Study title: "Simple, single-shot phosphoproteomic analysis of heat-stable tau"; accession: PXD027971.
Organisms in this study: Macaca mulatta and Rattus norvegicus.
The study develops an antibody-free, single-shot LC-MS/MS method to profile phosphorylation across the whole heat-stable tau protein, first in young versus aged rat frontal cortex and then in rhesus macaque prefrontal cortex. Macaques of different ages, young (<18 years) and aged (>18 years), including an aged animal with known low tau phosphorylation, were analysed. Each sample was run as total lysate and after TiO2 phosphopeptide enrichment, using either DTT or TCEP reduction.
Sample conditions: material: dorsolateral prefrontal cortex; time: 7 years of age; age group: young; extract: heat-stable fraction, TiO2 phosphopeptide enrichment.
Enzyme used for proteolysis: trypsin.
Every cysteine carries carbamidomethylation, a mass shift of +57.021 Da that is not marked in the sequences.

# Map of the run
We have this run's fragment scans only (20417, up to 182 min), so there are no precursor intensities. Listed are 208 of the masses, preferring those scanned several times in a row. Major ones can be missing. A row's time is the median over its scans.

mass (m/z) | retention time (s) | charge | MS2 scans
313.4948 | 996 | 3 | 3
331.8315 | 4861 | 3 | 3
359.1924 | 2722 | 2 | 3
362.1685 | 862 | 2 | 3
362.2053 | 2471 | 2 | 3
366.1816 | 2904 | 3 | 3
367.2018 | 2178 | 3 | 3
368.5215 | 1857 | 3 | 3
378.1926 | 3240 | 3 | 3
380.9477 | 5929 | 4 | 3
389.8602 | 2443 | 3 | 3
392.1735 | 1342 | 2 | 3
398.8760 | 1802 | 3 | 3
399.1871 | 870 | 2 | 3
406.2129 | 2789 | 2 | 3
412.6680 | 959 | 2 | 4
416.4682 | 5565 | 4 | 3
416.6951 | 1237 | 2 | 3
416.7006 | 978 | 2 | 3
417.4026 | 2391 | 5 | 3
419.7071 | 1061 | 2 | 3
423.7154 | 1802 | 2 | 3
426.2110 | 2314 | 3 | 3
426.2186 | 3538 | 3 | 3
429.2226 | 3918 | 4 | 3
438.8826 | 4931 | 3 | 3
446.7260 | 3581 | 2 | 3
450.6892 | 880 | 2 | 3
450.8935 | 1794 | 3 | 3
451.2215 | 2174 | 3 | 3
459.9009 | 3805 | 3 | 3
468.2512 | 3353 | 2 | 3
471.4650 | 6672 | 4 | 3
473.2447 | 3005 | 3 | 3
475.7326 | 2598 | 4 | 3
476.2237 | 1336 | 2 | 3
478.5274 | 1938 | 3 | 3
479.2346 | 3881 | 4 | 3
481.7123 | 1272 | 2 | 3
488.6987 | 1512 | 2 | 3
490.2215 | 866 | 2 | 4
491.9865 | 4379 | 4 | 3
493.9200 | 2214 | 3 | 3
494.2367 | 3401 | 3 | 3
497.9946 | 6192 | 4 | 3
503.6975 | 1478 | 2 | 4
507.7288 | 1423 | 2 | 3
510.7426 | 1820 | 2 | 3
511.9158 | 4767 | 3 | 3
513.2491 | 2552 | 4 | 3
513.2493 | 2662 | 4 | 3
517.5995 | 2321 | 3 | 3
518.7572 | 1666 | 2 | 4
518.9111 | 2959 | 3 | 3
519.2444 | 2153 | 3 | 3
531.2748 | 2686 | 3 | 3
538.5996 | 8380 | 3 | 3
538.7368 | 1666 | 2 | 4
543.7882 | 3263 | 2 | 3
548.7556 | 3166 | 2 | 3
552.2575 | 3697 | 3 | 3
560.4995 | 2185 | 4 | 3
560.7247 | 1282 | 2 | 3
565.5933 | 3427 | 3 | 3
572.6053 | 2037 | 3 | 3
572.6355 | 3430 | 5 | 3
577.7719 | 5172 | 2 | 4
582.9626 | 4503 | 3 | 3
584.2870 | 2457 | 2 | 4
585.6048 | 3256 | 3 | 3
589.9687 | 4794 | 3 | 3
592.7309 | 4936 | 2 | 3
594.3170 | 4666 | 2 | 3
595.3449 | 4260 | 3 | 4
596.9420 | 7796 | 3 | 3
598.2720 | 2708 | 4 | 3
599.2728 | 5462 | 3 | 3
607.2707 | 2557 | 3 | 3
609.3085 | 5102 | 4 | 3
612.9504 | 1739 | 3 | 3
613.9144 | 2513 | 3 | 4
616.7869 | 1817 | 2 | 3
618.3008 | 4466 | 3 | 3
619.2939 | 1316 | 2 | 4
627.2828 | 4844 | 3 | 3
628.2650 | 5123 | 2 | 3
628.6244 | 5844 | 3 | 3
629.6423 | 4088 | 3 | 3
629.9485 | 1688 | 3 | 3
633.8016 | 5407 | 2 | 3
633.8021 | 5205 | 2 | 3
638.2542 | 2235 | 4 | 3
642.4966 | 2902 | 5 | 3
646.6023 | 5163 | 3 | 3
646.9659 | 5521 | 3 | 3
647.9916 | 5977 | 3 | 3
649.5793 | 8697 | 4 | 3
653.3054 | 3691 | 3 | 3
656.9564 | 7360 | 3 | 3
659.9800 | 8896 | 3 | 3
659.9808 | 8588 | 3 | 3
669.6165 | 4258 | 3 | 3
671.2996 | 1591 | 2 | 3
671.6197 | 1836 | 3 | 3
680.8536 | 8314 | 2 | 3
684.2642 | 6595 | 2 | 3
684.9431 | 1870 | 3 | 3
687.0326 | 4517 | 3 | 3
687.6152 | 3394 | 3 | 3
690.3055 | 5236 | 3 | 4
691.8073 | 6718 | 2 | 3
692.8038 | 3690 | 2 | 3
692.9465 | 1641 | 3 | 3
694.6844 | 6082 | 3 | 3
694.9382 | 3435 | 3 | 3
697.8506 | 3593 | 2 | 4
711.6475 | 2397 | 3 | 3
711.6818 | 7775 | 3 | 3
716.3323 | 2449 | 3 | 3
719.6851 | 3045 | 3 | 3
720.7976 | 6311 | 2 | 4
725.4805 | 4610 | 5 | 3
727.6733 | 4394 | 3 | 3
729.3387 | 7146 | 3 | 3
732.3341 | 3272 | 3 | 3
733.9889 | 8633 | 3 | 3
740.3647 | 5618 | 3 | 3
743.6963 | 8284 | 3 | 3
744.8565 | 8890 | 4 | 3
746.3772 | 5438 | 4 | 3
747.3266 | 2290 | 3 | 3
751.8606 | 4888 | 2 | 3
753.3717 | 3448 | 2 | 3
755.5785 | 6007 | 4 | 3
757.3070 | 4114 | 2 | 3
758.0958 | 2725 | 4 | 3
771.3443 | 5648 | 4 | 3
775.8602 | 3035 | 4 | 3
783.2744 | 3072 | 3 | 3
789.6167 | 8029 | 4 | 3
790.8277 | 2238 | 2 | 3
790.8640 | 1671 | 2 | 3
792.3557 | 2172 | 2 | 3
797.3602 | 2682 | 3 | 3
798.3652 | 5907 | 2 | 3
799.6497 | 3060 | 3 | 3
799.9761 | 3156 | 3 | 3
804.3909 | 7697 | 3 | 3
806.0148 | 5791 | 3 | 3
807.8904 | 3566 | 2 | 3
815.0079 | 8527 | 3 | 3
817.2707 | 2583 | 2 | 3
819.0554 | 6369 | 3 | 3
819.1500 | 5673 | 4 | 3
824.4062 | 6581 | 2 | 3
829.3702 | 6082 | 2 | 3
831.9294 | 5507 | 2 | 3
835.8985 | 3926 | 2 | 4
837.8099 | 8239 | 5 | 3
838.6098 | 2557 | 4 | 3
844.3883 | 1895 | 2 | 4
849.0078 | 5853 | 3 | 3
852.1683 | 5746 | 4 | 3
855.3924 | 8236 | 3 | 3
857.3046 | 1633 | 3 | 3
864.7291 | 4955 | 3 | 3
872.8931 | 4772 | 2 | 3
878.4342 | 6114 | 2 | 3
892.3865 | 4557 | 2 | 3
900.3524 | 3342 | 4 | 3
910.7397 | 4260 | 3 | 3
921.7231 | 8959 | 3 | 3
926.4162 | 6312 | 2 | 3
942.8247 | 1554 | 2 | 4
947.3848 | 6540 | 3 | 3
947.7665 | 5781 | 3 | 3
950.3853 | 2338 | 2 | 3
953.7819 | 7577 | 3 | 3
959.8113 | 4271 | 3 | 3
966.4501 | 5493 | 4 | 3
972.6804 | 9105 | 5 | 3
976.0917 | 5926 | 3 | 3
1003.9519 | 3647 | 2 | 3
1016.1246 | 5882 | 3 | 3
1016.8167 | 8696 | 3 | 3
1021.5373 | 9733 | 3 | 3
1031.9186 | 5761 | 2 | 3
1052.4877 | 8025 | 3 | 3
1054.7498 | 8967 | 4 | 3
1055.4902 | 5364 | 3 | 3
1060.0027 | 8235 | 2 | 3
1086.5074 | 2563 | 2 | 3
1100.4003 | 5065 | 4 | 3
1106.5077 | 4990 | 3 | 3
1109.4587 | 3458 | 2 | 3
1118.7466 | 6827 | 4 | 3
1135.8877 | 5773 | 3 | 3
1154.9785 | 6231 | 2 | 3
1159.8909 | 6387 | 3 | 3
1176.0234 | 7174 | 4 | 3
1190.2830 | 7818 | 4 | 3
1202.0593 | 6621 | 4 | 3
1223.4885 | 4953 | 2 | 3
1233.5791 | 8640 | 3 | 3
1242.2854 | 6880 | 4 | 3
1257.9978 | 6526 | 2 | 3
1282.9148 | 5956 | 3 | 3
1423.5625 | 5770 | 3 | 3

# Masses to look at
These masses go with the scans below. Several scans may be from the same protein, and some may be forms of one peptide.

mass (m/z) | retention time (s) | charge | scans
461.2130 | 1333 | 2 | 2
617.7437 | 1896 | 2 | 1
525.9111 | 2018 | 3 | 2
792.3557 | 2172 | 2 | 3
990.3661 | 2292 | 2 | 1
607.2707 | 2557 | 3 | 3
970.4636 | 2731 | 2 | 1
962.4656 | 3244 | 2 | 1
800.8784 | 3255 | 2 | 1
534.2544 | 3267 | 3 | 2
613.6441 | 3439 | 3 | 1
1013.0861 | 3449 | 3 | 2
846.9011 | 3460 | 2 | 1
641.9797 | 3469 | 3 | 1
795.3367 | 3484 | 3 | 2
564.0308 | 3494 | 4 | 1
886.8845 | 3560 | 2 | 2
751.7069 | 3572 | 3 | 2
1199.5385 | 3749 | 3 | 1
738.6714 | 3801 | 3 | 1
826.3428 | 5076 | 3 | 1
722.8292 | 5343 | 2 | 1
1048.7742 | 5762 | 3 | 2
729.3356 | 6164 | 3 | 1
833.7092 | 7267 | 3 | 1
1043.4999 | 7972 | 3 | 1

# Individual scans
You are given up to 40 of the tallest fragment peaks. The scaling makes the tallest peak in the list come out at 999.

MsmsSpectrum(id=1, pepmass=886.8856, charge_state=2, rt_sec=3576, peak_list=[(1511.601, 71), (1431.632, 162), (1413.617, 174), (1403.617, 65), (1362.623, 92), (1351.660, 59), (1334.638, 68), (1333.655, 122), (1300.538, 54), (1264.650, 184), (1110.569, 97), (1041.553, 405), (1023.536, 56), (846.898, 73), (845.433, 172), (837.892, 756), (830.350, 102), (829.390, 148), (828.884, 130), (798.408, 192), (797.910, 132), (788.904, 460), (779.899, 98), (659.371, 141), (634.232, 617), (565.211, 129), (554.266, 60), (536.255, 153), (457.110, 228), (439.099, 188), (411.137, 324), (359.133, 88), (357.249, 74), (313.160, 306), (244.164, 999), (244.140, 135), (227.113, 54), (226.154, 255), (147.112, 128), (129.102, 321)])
Peak assignments: 147.11 [y1+] | 244.16 [y2+] | 357.25 [y3+] | 659.37 [y7+] | 845.43 [y9+] | 1041.55 [y11+] | 1362.62 [y14+] | 244.14 [b2+] | 411.14 [b3+] | 565.21 [b5+] | 129.10 [y1-H2O+] | 226.15 [y2-H2O+] | 1023.54 [y11-H2O+] | 1110.57 [y12-H3PO4+] | 1264.65 [y14-H3PO4+] | 227.11 [b2-NH3+] | 313.16 [b3-H3PO4+] | 634.23 [b6-H3PO4+] | 830.35 [b8-H3PO4+] | 1431.63 [b15-H3PO4+] | 837.89 [precursor-H3PO4++]
ID: SRS(+79.97)PGS(+79.97)PVGEGTGSLPK 95%

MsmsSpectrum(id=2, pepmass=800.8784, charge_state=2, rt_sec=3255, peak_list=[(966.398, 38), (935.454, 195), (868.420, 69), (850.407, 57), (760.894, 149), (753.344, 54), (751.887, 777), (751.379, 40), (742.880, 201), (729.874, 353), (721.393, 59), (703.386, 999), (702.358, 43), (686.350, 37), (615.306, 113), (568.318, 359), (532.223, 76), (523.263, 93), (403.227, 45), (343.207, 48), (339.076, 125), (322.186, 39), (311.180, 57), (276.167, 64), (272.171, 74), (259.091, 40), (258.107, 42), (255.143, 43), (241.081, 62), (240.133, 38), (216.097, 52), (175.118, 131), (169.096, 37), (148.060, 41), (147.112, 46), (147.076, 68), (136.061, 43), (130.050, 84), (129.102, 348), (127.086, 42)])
Peak assignments: 175.12 [y1+] | 272.17 [y2+] | 343.21 [y3+] | 568.32 [y6+] | 311.18 [b3+] | 523.26 [b5+] | 255.14 [y2-NH3+] | 935.45 [b9-H3PO4+] | 127.09 [a2+] | 751.89 [precursor-H3PO4++] | 240.13 [internal-AAP]
ID: GPRPDLETS(+79.97)PGAAPR 85%

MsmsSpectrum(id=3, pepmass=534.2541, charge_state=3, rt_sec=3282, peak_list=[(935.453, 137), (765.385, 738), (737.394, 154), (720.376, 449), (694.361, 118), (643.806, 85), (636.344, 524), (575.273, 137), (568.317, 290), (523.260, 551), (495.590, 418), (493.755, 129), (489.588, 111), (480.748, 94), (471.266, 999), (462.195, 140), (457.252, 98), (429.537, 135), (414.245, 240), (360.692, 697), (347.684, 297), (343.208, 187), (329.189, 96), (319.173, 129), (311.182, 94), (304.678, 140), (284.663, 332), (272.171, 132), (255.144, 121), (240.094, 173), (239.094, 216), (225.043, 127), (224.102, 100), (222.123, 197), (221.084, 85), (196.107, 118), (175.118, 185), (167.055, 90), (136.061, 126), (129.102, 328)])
The same neutral mass as scan 2, at another charge and at about the same time. Shared peaks include that scan's b3+, b5+, y1+, y2+, y3+ and y6+.
Peak assignments: 175.12 [y1+] | 272.17 [y2+] | 343.21 [y3+] | 414.25 [y4+] | 471.27 [y5+] | 568.32 [y6+] | 284.66 [y6++] | 311.18 [b3+] | 523.26 [b5+] | 636.34 [b6+] | 765.39 [b7+] | 255.14 [y2-NH3+] | 319.17 [y7-H3PO4++] | 196.11 [b4-NH3++] | 935.45 [b9-H3PO4+] | 737.39 [a7+]
ID: GPRPDLETS(+79.97)PGAAPR 95%

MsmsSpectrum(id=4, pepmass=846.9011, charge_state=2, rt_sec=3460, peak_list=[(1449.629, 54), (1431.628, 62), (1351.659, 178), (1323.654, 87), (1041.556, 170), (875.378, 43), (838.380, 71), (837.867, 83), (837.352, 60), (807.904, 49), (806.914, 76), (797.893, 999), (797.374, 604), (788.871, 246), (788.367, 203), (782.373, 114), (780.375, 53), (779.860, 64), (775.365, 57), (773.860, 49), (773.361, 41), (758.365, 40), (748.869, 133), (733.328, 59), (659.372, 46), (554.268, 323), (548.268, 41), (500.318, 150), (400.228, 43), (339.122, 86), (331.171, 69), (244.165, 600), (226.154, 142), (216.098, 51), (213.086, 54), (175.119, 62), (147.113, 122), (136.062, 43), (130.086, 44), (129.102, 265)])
Relative to scan 1, the neutral mass is about 79.97 Da lighter. Recurring here: scan 1's y1+, y2+, y7+ and y11+. Moved by the same mass: that scan's b3+ to 331.17.
Peak assignments: 147.11 [y1+] | 244.17 [y2+] | 659.37 [y7+] | 1041.56 [y11+] | 331.17 [b3+] | 1449.63 [b15+] | 129.10 [y1-H2O+] | 130.09 [y1-NH3+] | 226.15 [y2-H2O+] | 554.27 [b6-H3PO4+] | 1351.66 [b15-H3PO4+] | 1431.63 [b15-H2O+] | 838.38 [precursor-NH3++] | 216.10 [internal-GTG]
ID: SRSPGS(+79.97)PVGEGTGSLPK 80%

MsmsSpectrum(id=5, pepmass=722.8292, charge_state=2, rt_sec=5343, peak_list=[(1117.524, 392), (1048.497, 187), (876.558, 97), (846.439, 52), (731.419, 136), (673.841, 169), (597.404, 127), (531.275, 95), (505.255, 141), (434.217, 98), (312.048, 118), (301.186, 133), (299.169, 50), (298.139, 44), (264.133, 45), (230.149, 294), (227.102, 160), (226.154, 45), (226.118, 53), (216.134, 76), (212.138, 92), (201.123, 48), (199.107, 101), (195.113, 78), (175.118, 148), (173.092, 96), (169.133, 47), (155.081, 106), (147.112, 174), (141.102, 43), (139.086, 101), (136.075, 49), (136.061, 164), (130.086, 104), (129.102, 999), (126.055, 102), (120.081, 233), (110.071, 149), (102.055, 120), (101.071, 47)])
Peak assignments: 175.12 [y1+] | 434.22 [y4+] | 505.26 [y5+] | 731.42 [y7+] | 1048.50 [y10+] | 230.15 [b2+] | 1117.52 [y11-H3PO4+] | 212.14 [b2-H2O+] | 299.17 [b3-H3PO4+] | 673.84 [precursor-H3PO4++]
ID: TKS(+79.97)SDDLLAGMAR 95%

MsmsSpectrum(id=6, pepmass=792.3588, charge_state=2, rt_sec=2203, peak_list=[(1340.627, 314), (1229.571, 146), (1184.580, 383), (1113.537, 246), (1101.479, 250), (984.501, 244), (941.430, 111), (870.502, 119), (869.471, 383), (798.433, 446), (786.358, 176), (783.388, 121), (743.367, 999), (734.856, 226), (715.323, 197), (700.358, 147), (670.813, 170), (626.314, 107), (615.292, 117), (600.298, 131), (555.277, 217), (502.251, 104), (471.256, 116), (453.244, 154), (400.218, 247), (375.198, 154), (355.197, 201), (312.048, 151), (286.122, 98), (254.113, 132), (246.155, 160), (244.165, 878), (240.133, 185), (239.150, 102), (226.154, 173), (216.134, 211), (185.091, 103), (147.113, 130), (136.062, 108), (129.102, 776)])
Peak assignments: 246.16 [y2+] | 375.20 [y3+] | 1101.48 [y10-H3PO4+] | 1229.57 [y11-H3PO4+] | 615.29 [y11-H3PO4++] | 239.15 [b2-H2O+] | 240.13 [b2-NH3+] | 743.37 [precursor-H3PO4++]
ID: KQKGS(+79.97)EENLDEAR 90%

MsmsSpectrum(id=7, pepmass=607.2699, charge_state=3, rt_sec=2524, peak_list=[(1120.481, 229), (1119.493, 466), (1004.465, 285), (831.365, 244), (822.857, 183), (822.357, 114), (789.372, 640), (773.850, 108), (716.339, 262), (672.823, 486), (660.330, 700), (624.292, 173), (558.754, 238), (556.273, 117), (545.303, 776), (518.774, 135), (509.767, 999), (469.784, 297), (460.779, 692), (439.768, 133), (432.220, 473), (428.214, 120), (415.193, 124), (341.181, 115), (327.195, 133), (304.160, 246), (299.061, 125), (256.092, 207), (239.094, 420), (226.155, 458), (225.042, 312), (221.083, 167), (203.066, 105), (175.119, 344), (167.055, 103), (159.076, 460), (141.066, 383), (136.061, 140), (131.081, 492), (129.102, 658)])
Peak assignments: 175.12 [y1+] | 304.16 [y2+] | 432.22 [y3+] | 545.30 [y4+] | 660.33 [y5+] | 789.37 [y6+] | 1004.47 [y8+] | 1119.49 [y9+] | 624.29 [y10++] | 672.82 [y11++] | 716.34 [y12++] | 773.85 [y13++] | 831.37 [y14++] | 159.08 [b2+] | 415.19 [y3-NH3+] | 822.36 [y14-H2O++] | 822.86 [y14-NH3++] | 141.07 [b2-H2O+] | 256.09 [b3-H2O+] | 131.08 [a2+] | 203.07 [internal-DS] | 226.16 [internal-PK] | 341.18 [internal-PKD] | 428.21 [internal-DSPK] | 556.27 [internal-PKDSQ]
ID: GTDDSPKDSQEDLQER 99%

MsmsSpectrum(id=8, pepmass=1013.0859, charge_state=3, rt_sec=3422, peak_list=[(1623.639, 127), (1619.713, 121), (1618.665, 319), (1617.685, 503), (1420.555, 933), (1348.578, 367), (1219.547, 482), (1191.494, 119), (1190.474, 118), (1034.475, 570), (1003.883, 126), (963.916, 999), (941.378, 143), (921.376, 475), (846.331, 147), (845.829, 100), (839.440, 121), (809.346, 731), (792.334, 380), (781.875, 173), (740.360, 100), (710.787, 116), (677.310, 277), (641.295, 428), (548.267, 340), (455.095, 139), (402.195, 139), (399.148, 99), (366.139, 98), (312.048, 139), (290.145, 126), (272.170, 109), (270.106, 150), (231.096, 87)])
Peak assignments: 548.27 [y5+] | 677.31 [y6+] | 792.33 [y7+] | 921.38 [y8+] | 1034.48 [y9+] | 1219.55 [y11+] | 1348.58 [y12+] | 1617.69 [y15+] | 809.35 [y15++] | 231.10 [b2+] | 1420.56 [b12+] | 710.79 [b12++] | 270.11 [internal-PGD] | 399.15 [internal-EPGD]
ID: TECEGKREDEGEPGDEGQLEDEGSQEK 90%

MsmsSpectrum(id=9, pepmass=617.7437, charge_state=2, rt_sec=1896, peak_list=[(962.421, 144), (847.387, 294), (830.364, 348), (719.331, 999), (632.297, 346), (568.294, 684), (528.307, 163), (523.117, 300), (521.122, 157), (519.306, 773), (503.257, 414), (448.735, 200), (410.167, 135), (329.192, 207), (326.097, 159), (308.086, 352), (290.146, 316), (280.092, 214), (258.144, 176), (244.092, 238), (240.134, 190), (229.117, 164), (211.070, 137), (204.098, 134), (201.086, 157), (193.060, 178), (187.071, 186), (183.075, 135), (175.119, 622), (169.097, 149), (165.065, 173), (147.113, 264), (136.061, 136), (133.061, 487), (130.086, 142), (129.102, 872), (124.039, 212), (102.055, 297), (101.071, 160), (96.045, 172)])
Peak assignments: -
ID: none found

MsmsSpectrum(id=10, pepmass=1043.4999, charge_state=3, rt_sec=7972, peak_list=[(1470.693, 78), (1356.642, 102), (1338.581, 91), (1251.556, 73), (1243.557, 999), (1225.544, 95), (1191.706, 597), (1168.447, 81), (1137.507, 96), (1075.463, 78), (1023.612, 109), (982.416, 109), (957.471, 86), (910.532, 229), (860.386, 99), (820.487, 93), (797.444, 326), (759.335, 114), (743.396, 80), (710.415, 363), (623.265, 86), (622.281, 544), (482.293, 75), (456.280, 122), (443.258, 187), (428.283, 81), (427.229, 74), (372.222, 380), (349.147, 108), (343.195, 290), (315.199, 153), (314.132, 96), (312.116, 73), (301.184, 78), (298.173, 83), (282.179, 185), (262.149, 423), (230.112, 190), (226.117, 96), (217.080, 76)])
Peak assignments: 372.22 [y3+] | 443.26 [y4+] | 710.42 [y7+] | 797.44 [y8+] | 910.53 [y9+] | 1023.61 [y10+] | 1191.71 [y12+] | 349.15 [b3+] | 1137.51 [b10-H3PO4+] | 1251.56 [b11-H3PO4+] | 1338.58 [b12-H3PO4+] | 282.18 [internal-PAL] | 298.17 [internal-LSP] | 314.13 [internal-PTD] | 482.29 [internal-PALLS]
ID: NSFS(+79.97)FSDEKLNSPTDSTPALLSPAVAPQK 40%; else NSFSFS(+79.97)DEKLNSPTDSTPALLSPAVAPQK 25%; else NSFSFSDEKLNS(+79.97)PTDSTPALLSPAVAPQK 10%; else NS(+79.97)FSFSDEKLNSPTDSTPALLSPAVAPQK 5%

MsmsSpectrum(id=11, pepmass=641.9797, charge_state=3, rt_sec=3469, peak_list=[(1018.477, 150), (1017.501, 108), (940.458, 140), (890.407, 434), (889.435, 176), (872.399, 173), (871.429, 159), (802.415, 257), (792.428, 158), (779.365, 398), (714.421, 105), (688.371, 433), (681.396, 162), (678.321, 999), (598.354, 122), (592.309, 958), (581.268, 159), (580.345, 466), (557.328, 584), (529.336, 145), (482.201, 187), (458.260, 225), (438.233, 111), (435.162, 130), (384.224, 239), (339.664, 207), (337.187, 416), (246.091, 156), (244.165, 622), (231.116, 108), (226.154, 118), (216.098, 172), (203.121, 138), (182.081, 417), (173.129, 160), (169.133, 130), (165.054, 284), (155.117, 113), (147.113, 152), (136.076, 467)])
Peak assignments: 147.11 [y1+] | 244.17 [y2+] | 482.20 [y4+] | 581.27 [y5+] | 678.32 [y6+] | 339.66 [y6++] | 779.37 [y7+] | 458.26 [b4+] | 557.33 [b5+] | 688.37 [b6+] | 802.42 [b7+] | 889.44 [b8+] | 1017.50 [b9+] | 226.15 [y2-H2O+] | 384.22 [y4-H3PO4+] | 580.35 [y6-H3PO4+] | 681.40 [y7-H3PO4+] | 890.41 [y8-NH3+] | 871.43 [b8-H2O+] | 529.34 [a5+] | 203.12 [internal-VM-CO] | 216.10 [internal-SQ] | 231.12 [internal-VM] | 246.09 [internal-MN] | 435.16 [internal-PVGT(+79.97)]
ID: KTEVVMNSQQTPVGT(+79.97)PK 99%

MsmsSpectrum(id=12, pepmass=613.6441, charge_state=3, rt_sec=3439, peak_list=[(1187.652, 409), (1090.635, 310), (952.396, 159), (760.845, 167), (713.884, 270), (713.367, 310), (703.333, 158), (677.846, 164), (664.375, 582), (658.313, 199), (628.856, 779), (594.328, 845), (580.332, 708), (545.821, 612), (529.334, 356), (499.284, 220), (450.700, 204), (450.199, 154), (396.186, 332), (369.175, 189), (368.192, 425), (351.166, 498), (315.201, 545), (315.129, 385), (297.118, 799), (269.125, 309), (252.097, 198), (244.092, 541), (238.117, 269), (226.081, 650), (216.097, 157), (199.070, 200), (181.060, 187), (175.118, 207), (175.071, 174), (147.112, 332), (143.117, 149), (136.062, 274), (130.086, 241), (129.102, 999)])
Peak assignments: 147.11 [y1+] | 315.20 [y3+] | 499.28 [y5+] | 1090.64 [y11+] | 545.82 [y11++] | 677.85 [y13++] | 713.37 [y14++] | 244.09 [b2+] | 315.13 [b3+] | 129.10 [y1-H2O+] | 130.09 [y1-NH3+] | 580.33 [y12-H3PO4++] | 628.86 [y13-H3PO4++] | 664.38 [y14-H3PO4++] | 226.08 [b2-H2O+] | 297.12 [b3-H2O+] | 396.19 [b4-H2O+] | 216.10 [a2+]
ID: ENAVAPS(+79.97)PVRAPAPSPAK 99%

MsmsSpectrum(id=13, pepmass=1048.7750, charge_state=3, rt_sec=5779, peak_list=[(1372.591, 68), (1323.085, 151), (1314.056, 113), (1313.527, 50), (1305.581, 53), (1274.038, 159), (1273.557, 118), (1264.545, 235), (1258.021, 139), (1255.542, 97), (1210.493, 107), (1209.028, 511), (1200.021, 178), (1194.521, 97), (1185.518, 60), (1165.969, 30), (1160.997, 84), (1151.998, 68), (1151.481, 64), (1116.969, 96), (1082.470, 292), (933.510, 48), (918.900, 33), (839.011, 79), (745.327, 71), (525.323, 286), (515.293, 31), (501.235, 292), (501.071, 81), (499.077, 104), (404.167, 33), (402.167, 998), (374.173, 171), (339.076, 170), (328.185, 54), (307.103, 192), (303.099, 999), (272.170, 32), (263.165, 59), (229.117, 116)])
Peak assignments: 272.17 [y2+] | 525.32 [y4+] | 263.17 [y4++] | 918.90 [y15++] | 1082.47 [y18++] | 1165.97 [y19++] | 1258.02 [y21++] | 303.10 [b2+] | 402.17 [b3+] | 501.24 [b4+] | 1116.97 [y19-H3PO4++] | 1209.03 [y21-H3PO4++] | 1313.53 [y22-H2O++] | 1323.09 [y23-H3PO4++] | 374.17 [a3+] | 229.12 [internal-EV] | 328.19 [internal-EVV]
ID: (+42.01)-MEVVEPSS(+79.97)PTEEEEEEEEHAAEPRPR 90%

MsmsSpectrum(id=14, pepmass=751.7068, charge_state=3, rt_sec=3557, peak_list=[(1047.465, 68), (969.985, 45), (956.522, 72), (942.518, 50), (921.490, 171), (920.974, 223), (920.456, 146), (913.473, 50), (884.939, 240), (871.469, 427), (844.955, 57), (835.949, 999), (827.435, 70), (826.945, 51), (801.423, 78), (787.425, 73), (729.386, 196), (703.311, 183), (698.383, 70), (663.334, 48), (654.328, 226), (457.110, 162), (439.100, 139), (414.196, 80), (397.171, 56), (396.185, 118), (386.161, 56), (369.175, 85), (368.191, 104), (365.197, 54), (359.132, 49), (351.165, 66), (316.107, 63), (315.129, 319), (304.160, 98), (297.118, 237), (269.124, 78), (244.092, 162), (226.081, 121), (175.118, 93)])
Compared with scan 12, the neutral mass is about 414.19 Da heavier. The peaks in common include scan 12's b2+ and b3+. Moved by the same mass, divided by the ion's charge: that scan's y3+ to 729.39 (y6+ here), y5+ to 913.47 (y8+ here), y13++ to 884.94 (y16++ here), y14++ to 920.46 (y17++ here).
Peak assignments: 175.12 [y1+] | 304.16 [y2+] | 729.39 [y6+] | 365.20 [y6++] | 913.47 [y8+] | 884.94 [y16++] | 920.46 [y17++] | 969.99 [y18++] | 244.09 [b2+] | 315.13 [b3+] | 414.20 [b4+] | 787.43 [y15-H3PO4++] | 835.95 [y16-H3PO4++] | 871.47 [y17-H3PO4++] | 956.52 [y19-H3PO4++] | 226.08 [b2-H2O+] | 297.12 [b3-H2O+] | 396.19 [b4-H2O+] | 397.17 [b4-NH3+]
ID: ENAVAPS(+79.97)PVRAPAPSPAKEER 80%; else ENAVAPSPVRAPAPS(+79.97)PAKEER 5%

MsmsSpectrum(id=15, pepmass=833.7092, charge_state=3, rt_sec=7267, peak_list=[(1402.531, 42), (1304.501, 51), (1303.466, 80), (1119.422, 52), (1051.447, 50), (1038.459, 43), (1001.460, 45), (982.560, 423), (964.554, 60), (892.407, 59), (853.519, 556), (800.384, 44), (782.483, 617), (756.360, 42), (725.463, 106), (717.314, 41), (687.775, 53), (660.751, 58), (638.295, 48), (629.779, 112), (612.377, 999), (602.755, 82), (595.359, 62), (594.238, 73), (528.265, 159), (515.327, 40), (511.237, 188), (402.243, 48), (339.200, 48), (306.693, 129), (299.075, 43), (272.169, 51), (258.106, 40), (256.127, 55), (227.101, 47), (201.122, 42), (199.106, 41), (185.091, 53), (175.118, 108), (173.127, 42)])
Peak assignments: 175.12 [y1+] | 402.24 [y3+] | 515.33 [y4+] | 612.38 [y5+] | 306.69 [y5++] | 725.46 [y6+] | 782.48 [y7+] | 853.52 [y8+] | 982.56 [y9+] | 528.27 [b4+] | 964.55 [y9-H2O+] | 511.24 [b4-NH3+] | 1038.46 [b9-H3PO4+] | 1119.42 [b9-NH3+] | 660.75 [b11-H3PO4++] | 185.09 [internal-PS] | 258.11 [internal-QE] | 339.20 [internal-PLQ]
ID: QGWRPSS(+79.97)QEDS(+79.97)VEAGLPLQVR 45%; else QGWRPS(+79.97)SQEDS(+79.97)VEAGLPLQVR 45%; else QGWRPS(+79.97)S(+79.97)QEDSVEAGLPLQVR 5%

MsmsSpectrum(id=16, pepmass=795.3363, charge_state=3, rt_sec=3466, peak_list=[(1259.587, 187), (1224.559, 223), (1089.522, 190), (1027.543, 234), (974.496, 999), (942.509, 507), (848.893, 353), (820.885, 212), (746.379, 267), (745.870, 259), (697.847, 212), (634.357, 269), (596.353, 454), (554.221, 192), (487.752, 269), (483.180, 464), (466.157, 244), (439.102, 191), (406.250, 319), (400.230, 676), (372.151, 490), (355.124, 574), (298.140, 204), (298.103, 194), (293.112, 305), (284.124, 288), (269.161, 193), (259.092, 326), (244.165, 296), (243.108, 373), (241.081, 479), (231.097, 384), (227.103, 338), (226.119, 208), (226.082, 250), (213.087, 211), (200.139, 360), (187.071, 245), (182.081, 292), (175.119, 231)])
Peak assignments: 406.25 [y3+] | 634.36 [y5+] | 974.50 [y8+] | 487.75 [y8++] | 1089.52 [y9+] | 259.09 [b2+] | 1259.59 [y11-H3PO4+] | 241.08 [b2-H2O+] | 355.12 [b3-H2O+] | 483.18 [b4-H2O+] | 554.22 [b5-H2O+] | 231.10 [a2+] | 226.12 [internal-AGP] | 284.12 [internal-GPE] | 298.14 [internal-PEA] | 372.15 [internal-ENQ]
ID: EENQAGPEATTS(+79.97)DPQDLDMKK 55%; else EENQAGPEATT(+79.97)SDPQDLDMKK 25%; else EENQAGPEAT(+79.97)TSDPQDLDMKK 10%

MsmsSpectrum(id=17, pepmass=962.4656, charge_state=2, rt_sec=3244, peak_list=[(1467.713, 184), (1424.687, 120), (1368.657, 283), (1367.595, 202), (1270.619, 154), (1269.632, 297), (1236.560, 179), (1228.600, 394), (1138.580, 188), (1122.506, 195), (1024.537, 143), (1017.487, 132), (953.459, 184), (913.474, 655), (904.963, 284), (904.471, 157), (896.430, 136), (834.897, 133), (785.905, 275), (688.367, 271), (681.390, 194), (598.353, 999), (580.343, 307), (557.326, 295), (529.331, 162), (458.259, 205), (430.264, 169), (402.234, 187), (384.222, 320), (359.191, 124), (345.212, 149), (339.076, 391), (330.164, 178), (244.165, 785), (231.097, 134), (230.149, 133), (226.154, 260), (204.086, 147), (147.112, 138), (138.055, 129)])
The same neutral mass as scan 11, at another charge, but 4 min earlier. A modification may sit on another residue here, which would move the fragments between the two sites. The peaks in common include that scan's b4+, b5+, b6+, y1+ and y2+.
Peak assignments: 147.11 [y1+] | 244.17 [y2+] | 345.21 [y3+] | 402.23 [y4+] | 598.35 [y6+] | 1122.51 [y10+] | 1236.56 [y11+] | 1367.60 [y12+] | 230.15 [b2+] | 359.19 [b3+] | 458.26 [b4+] | 557.33 [b5+] | 688.37 [b6+] | 226.15 [y2-H2O+] | 384.22 [y4-H2O+] | 580.34 [y6-H2O+] | 681.39 [y7-H3PO4+] | 1024.54 [y10-H3PO4+] | 1138.58 [y11-H3PO4+] | 1228.60 [b11-H3PO4+] | 430.26 [a4+] | 529.33 [a5+] | 913.47 [precursor-H3PO4++] | 953.46 [precursor-H2O++] | 231.10 [internal-TE] | 330.16 [internal-TEV]
ID: KTEVVMNSQQT(+79.97)PVGTPK 99%

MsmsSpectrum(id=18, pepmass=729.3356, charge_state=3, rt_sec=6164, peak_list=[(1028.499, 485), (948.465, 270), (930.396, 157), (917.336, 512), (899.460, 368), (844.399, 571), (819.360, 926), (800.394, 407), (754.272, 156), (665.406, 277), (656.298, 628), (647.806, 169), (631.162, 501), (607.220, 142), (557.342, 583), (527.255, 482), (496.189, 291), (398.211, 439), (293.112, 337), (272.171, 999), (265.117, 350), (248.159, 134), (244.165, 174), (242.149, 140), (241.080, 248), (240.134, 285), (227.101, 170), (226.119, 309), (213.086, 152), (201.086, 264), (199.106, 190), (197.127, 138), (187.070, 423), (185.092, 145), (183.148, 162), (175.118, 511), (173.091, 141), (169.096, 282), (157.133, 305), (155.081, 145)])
Peak assignments: 175.12 [y1+] | 272.17 [y2+] | 496.19 [y4+] | 754.27 [y6+] | 917.34 [y7+] | 242.15 [b3+] | 800.39 [b9+] | 899.46 [b10+] | 1028.50 [b11+] | 398.21 [y4-H3PO4+] | 527.26 [y5-H3PO4+] | 607.22 [y5-H2O+] | 656.30 [y6-H3PO4+] | 819.36 [y7-H3PO4+] | 157.13 [a2+] | 155.08 [internal-GP] | 169.10 [internal-PA] | 173.09 [internal-AT] | 187.07 [internal-EG] | 226.12 [internal-GPA] | 240.13 [internal-PAA] | 265.12 [internal-YE-CO] | 293.11 [internal-YE]
ID: ALGPAATM(+15.99)AVELQYEEGS(+79.97)PR 99%

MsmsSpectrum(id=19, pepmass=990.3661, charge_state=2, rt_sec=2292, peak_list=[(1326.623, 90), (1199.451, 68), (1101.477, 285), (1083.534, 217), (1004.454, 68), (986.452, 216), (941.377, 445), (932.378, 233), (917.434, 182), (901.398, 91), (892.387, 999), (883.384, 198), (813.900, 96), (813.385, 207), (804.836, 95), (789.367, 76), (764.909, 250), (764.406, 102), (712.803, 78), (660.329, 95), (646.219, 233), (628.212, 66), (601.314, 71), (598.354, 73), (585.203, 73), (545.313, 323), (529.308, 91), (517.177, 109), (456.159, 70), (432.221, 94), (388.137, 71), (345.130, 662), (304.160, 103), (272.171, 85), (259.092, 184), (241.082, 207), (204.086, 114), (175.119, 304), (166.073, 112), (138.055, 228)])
Against scan 7, the neutral mass is about 159.93 Da heavier. Shared peaks include that scan's y1+, y2+, y3+, y4+, y5+ and y6+.
Peak assignments: 175.12 [y1+] | 304.16 [y2+] | 432.22 [y3+] | 545.31 [y4+] | 660.33 [y5+] | 789.37 [y6+] | 917.43 [y7+] | 1199.45 [y9+] | 712.80 [y11++] | 986.45 [y8-H3PO4+] | 1101.48 [y9-H3PO4+] | 1326.62 [y11-H3PO4+] | 804.84 [y13-H3PO4++] | 941.38 [precursor-H3PO4++]
ID: GTDDS(+79.97)PKDS(+79.97)QEDLQER 95%

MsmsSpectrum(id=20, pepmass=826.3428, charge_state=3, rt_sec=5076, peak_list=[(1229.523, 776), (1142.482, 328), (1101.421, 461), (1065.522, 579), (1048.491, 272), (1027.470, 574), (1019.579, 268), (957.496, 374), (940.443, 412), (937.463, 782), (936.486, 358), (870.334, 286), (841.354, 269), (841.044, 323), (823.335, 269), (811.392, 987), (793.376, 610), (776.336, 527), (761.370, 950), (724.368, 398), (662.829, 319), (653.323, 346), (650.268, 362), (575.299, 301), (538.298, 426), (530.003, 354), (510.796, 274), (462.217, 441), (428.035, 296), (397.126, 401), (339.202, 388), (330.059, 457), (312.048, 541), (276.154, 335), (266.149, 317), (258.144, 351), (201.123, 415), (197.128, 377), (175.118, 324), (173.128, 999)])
Peak assignments: 175.12 [y1+] | 538.30 [y4+] | 653.32 [y5+] | 724.37 [y6+] | 811.39 [y7+] | 940.44 [y8+] | 1027.47 [y9+] | 1142.48 [y10+] | 1229.52 [y11+] | 870.33 [b8+] | 1101.42 [b11+] | 793.38 [y7-H2O+] | 650.27 [b6-H2O+]
ID: RSSAS(+79.97)VSDSSGFSDSESADSLYR 35%; else RSS(+79.97)ASVSDSSGFSDSESADSLYR 25%; else RS(+79.97)SASVSDSSGFSDSESADSLYR 25%; else RSSASVS(+79.97)DSSGFSDSESADSLYR 10%

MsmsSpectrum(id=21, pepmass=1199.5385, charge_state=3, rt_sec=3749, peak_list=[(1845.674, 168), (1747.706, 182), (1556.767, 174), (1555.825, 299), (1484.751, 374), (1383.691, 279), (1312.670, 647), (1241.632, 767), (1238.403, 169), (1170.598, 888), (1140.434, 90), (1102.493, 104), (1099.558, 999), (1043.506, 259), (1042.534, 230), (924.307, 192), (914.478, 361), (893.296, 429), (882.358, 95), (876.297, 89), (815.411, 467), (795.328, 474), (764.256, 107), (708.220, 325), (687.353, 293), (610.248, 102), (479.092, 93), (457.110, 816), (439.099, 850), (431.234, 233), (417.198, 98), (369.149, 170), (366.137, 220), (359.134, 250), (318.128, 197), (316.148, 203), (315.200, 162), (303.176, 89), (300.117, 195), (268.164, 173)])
Peak assignments: 303.18 [y2+] | 431.23 [y3+] | 687.35 [y5+] | 815.41 [y6+] | 914.48 [y7+] | 1042.53 [y8+] | 1099.56 [y9+] | 1170.60 [y10+] | 1241.63 [y11+] | 1312.67 [y12+] | 1383.69 [y13+] | 1484.75 [y14+] | 1845.67 [b21+] | 369.15 [b6-H3PO4+] | 795.33 [b19-H3PO4++] | 1747.71 [b21-H3PO4+] | 268.16 [internal-APV]
ID: GGAGGS(+79.97)PSSSSGSGSSREDSAPVATAAAAGQVQQQQQR 45%; else GGAGGSPSSSSGS(+79.97)GSSREDSAPVATAAAAGQVQQQQQR 5%; else GGAGGSPSSS(+79.97)SGSGSSREDSAPVATAAAAGQVQQQQQR 5%; else GGAGGSPSSSS(+79.97)GSGSSREDSAPVATAAAAGQVQQQQQR 5%

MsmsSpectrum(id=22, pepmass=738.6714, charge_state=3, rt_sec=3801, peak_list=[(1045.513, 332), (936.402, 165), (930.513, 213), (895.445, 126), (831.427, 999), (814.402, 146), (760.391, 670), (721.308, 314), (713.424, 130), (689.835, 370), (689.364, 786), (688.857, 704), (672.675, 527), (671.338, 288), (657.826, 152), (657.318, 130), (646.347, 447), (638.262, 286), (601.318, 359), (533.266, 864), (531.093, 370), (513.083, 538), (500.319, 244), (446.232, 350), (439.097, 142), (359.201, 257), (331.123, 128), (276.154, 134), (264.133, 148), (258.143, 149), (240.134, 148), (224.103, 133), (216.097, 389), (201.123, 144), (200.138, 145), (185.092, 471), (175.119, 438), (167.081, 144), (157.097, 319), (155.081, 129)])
Peak assignments: 175.12 [y1+] | 359.20 [y3+] | 446.23 [y4+] | 533.27 [y5+] | 646.35 [y6+] | 760.39 [y7+] | 831.43 [y8+] | 1045.51 [y10+] | 638.26 [b5+] | 814.40 [y8-NH3+] | 157.10 [internal-SP-CO] | 167.08 [internal-SP-H2O] | 185.09 [internal-SP] | 201.12 [internal-VT] | 216.10 [internal-SQ] | 331.12 [internal-SQD]
ID: RQS(+79.97)SVTSQSQDVANLSSPSR 50%; else RQSS(+79.97)VTSQSQDVANLSSPSR 35%

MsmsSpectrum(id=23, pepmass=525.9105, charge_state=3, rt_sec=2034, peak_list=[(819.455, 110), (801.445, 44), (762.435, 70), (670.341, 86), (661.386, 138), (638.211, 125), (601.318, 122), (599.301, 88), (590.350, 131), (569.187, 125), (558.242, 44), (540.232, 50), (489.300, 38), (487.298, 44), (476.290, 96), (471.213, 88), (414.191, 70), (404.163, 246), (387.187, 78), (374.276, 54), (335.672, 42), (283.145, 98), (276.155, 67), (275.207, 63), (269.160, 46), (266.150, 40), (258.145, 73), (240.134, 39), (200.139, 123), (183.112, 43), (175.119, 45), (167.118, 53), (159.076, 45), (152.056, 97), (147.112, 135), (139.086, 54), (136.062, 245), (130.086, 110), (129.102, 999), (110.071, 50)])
Peak assignments: 147.11 [y1+] | 275.21 [y2+] | 374.28 [y3+] | 489.30 [y4+] | 590.35 [y5+] | 661.39 [y6+] | 762.44 [y7+] | 819.46 [y8+] | 569.19 [b5+] | 129.10 [y1-H2O+] | 130.09 [y1-NH3+] | 801.45 [y8-H2O+] | 414.19 [b4-H3PO4+] | 471.21 [b5-H3PO4+] | 558.24 [b6-H3PO4+] | 638.21 [b6-H2O+] | 387.19 [internal-ATDV]
ID: RGS(+79.97)MGSTGTATDVKK 99%

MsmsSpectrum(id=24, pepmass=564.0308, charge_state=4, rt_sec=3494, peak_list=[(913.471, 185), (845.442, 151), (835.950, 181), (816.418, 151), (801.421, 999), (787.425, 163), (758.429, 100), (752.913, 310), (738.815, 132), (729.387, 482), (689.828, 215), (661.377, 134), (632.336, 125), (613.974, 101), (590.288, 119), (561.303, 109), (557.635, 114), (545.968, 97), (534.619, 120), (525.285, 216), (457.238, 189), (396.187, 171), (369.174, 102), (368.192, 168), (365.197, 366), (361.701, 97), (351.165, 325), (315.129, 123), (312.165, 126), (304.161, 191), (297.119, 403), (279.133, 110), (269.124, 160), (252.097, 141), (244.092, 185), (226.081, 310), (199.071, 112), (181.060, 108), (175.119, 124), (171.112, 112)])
Relative to scan 12, this peptide measures about 414.18 Da heavier. The peaks in common include scan 12's b2+ and b3+. Shifted by that mass, divided by the ion's charge: scan 12's y1+ to 561.30 (y4+ here), y3+ to 729.39 (y6+ here), y5+ to 913.47 (y8+ here), y11++ to 752.91 (y14++ here).
Peak assignments: 175.12 [y1+] | 304.16 [y2+] | 561.30 [y4+] | 632.34 [y5+] | 729.39 [y6+] | 365.20 [y6++] | 816.42 [y7+] | 913.47 [y8+] | 457.24 [y8++] | 752.91 [y14++] | 613.97 [y17+++] | 244.09 [b2+] | 315.13 [b3+] | 787.43 [y15-H3PO4++] | 835.95 [y16-H3PO4++] | 226.08 [b2-H2O+] | 297.12 [b3-H2O+] | 396.19 [b4-H2O+] | 171.11 [internal-AV]
ID: ENAVAPS(+79.97)PVRAPAPSPAKEER 99%

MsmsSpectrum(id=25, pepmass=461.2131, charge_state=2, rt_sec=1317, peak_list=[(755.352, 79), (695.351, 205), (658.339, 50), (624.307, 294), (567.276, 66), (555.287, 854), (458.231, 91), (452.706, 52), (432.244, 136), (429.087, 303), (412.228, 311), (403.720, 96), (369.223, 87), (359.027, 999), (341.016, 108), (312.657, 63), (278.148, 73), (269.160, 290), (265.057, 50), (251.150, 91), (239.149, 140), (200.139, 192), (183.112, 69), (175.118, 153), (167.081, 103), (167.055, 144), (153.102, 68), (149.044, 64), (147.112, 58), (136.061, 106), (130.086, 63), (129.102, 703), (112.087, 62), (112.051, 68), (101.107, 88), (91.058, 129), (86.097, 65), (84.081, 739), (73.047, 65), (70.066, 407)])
Peak assignments: 175.12 [y1+] | 458.23 [y4+] | 555.29 [y5+] | 278.15 [y5++] | 200.14 [b2+] | 624.31 [y6-H3PO4+] | 312.66 [y6-H3PO4++] | 695.35 [y7-H3PO4+] | 183.11 [b2-NH3+] | 269.16 [b3-H3PO4+] | 101.11 [a1+] | 412.23 [precursor-H3PO4++] | 265.06 [internal-S(+79.97)P] | 70.07 [imm(P)] | 84.08 [imm(K-NH3)] | 112.09 [imm(R-NH3)]
ID: KAS(+79.97)PPGER 99%

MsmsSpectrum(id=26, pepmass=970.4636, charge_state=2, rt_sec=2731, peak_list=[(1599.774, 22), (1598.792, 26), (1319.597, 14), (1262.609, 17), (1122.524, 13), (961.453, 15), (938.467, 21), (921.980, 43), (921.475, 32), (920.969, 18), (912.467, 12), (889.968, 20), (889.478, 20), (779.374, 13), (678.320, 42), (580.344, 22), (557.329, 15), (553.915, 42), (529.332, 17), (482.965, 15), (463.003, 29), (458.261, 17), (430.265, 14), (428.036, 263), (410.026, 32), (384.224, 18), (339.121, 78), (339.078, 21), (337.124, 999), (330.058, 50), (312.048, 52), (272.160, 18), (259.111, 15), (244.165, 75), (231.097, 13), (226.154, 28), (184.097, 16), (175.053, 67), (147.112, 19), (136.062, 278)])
Relative to scan 11, this peptide measures about 16.00 Da heavier. Shared peaks include that scan's b4+, b5+, y1+, y2+, y6+ and y7+.
Peak assignments: 147.11 [y1+] | 244.17 [y2+] | 678.32 [y6+] | 779.37 [y7+] | 1122.52 [y10+] | 458.26 [b4+] | 557.33 [b5+] | 1262.61 [b11+] | 226.15 [y2-H2O+] | 384.22 [y4-H3PO4+] | 580.34 [y6-H3PO4+] | 1319.60 [y12-CH4SO+] | 1598.79 [b15-H3PO4+] | 430.27 [a4+] | 529.33 [a5+] | 921.48 [precursor-H3PO4++] | 938.47 [precursor-CH4SO++] | 961.45 [precursor-H2O++] | 921.98 [precursor-H3PO4++ 13C]
ID: KTEVVM(+15.99)NSQQTPVGT(+79.97)PK 90%

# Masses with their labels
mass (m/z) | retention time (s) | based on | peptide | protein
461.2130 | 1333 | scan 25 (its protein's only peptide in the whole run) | KAS(+79.97)PPGER | DFFA (rests on one peptide)
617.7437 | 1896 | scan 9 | unknown | -
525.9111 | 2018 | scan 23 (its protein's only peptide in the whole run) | RGS(+79.97)MGSTGTATDVKK | BAIAP2L2 (rests on one peptide)
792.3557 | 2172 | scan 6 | KQKGS(+79.97)EENLDEAR | ADD1
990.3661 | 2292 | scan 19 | GTDDS(+79.97)PKDS(+79.97)QEDLQER | TCEAL3
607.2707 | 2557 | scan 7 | GTDDSPKDSQEDLQER | TCEAL3
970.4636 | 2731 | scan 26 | KTEVVM(+15.99)NSQQTPVGT(+79.97)PK | PALM
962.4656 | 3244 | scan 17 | KTEVVMNSQQT(+79.97)PVGTPK | PALM
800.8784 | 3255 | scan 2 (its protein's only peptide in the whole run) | GPRPDLETS(+79.97)PGAAPR | CARMIL2 (rests on one peptide)
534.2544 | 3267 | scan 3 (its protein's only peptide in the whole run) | GPRPDLETS(+79.97)PGAAPR | CARMIL2 (rests on one peptide)
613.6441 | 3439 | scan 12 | ENAVAPS(+79.97)PVRAPAPSPAK | PALM
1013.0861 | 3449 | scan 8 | TECEGKREDEGEPGDEGQLEDEGSQEK | TCEAL3
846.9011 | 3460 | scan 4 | SRSPGS(+79.97)PVGEGTGSLPK (uncertain) | ADD1, if the peptide is right
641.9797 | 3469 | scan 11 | KTEVVMNSQQTPVGT(+79.97)PK | PALM
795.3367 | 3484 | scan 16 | EENQAGPEATTS(+79.97)DPQDLDMKK (site uncertain) | PALM
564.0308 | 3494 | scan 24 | ENAVAPS(+79.97)PVRAPAPSPAKEER | PALM
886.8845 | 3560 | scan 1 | SRS(+79.97)PGS(+79.97)PVGEGTGSLPK | ADD1
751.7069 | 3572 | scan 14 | ENAVAPS(+79.97)PVRAPAPSPAKEER (site uncertain) | PALM
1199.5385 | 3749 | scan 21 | GGAGGS(+79.97)PSSSSGSGSSREDSAPVATAAAAGQVQQQQQR (only a guess) | PPP1R14C, if the peptide is right
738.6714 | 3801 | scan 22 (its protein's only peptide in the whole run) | RQS(+79.97)SVTSQSQDVANLSSPSR (site uncertain) | ATP2B2 (rests on one peptide)
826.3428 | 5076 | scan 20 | RSSAS(+79.97)VSDSSGFSDSESADSLYR (site uncertain) | RGCC
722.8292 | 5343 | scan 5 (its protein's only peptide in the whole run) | TKS(+79.97)SDDLLAGMAR | Uncharacterized protein (G7N3F4) (rests on one peptide)
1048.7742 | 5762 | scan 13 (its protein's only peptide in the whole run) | (+42.01)-MEVVEPSS(+79.97)PTEEEEEEEEHAAEPRPR | BRISC and BRCA1-A complex member 1 (G7NMR0) (rests on one peptide)
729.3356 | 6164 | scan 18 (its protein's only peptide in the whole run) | ALGPAATM(+15.99)AVELQYEEGS(+79.97)PR | C2CD2L (rests on one peptide)
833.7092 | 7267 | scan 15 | QGWRPSS(+79.97)QEDS(+79.97)VEAGLPLQVR (site uncertain) | CHGA
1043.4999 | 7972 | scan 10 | NSFS(+79.97)FSDEKLNSPTDSTPALLSPAVAPQK (site uncertain) | RGCC

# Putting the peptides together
- Scans 1 and 6: 2 peptides of Alpha-adducin (ADD1, G7MFT4). These scans cover residues 353-369 and 613-625 of its 768 residues. Scan 4 may belong here too.
- Scans 7, 8 and 19: 2 peptides of Transcription elongation factor A protein-like 3 (TCEAL3, H9FQJ4). These scans cover residues 42-68 and 117-132 of its 200 residues.
- Scans 10 and 20: 2 peptides of Regulator of cell cycle (RGCC, F6PM60). These scans cover residues 63-114 of its 162 residues.
- Scans 11, 12, 14, 16, 17, 24 and 26: 4 peptides of Paralemmin-1 (PALM, A0A1D5QN16). These scans cover residues 110-147 and 358-378 of its 387 residues.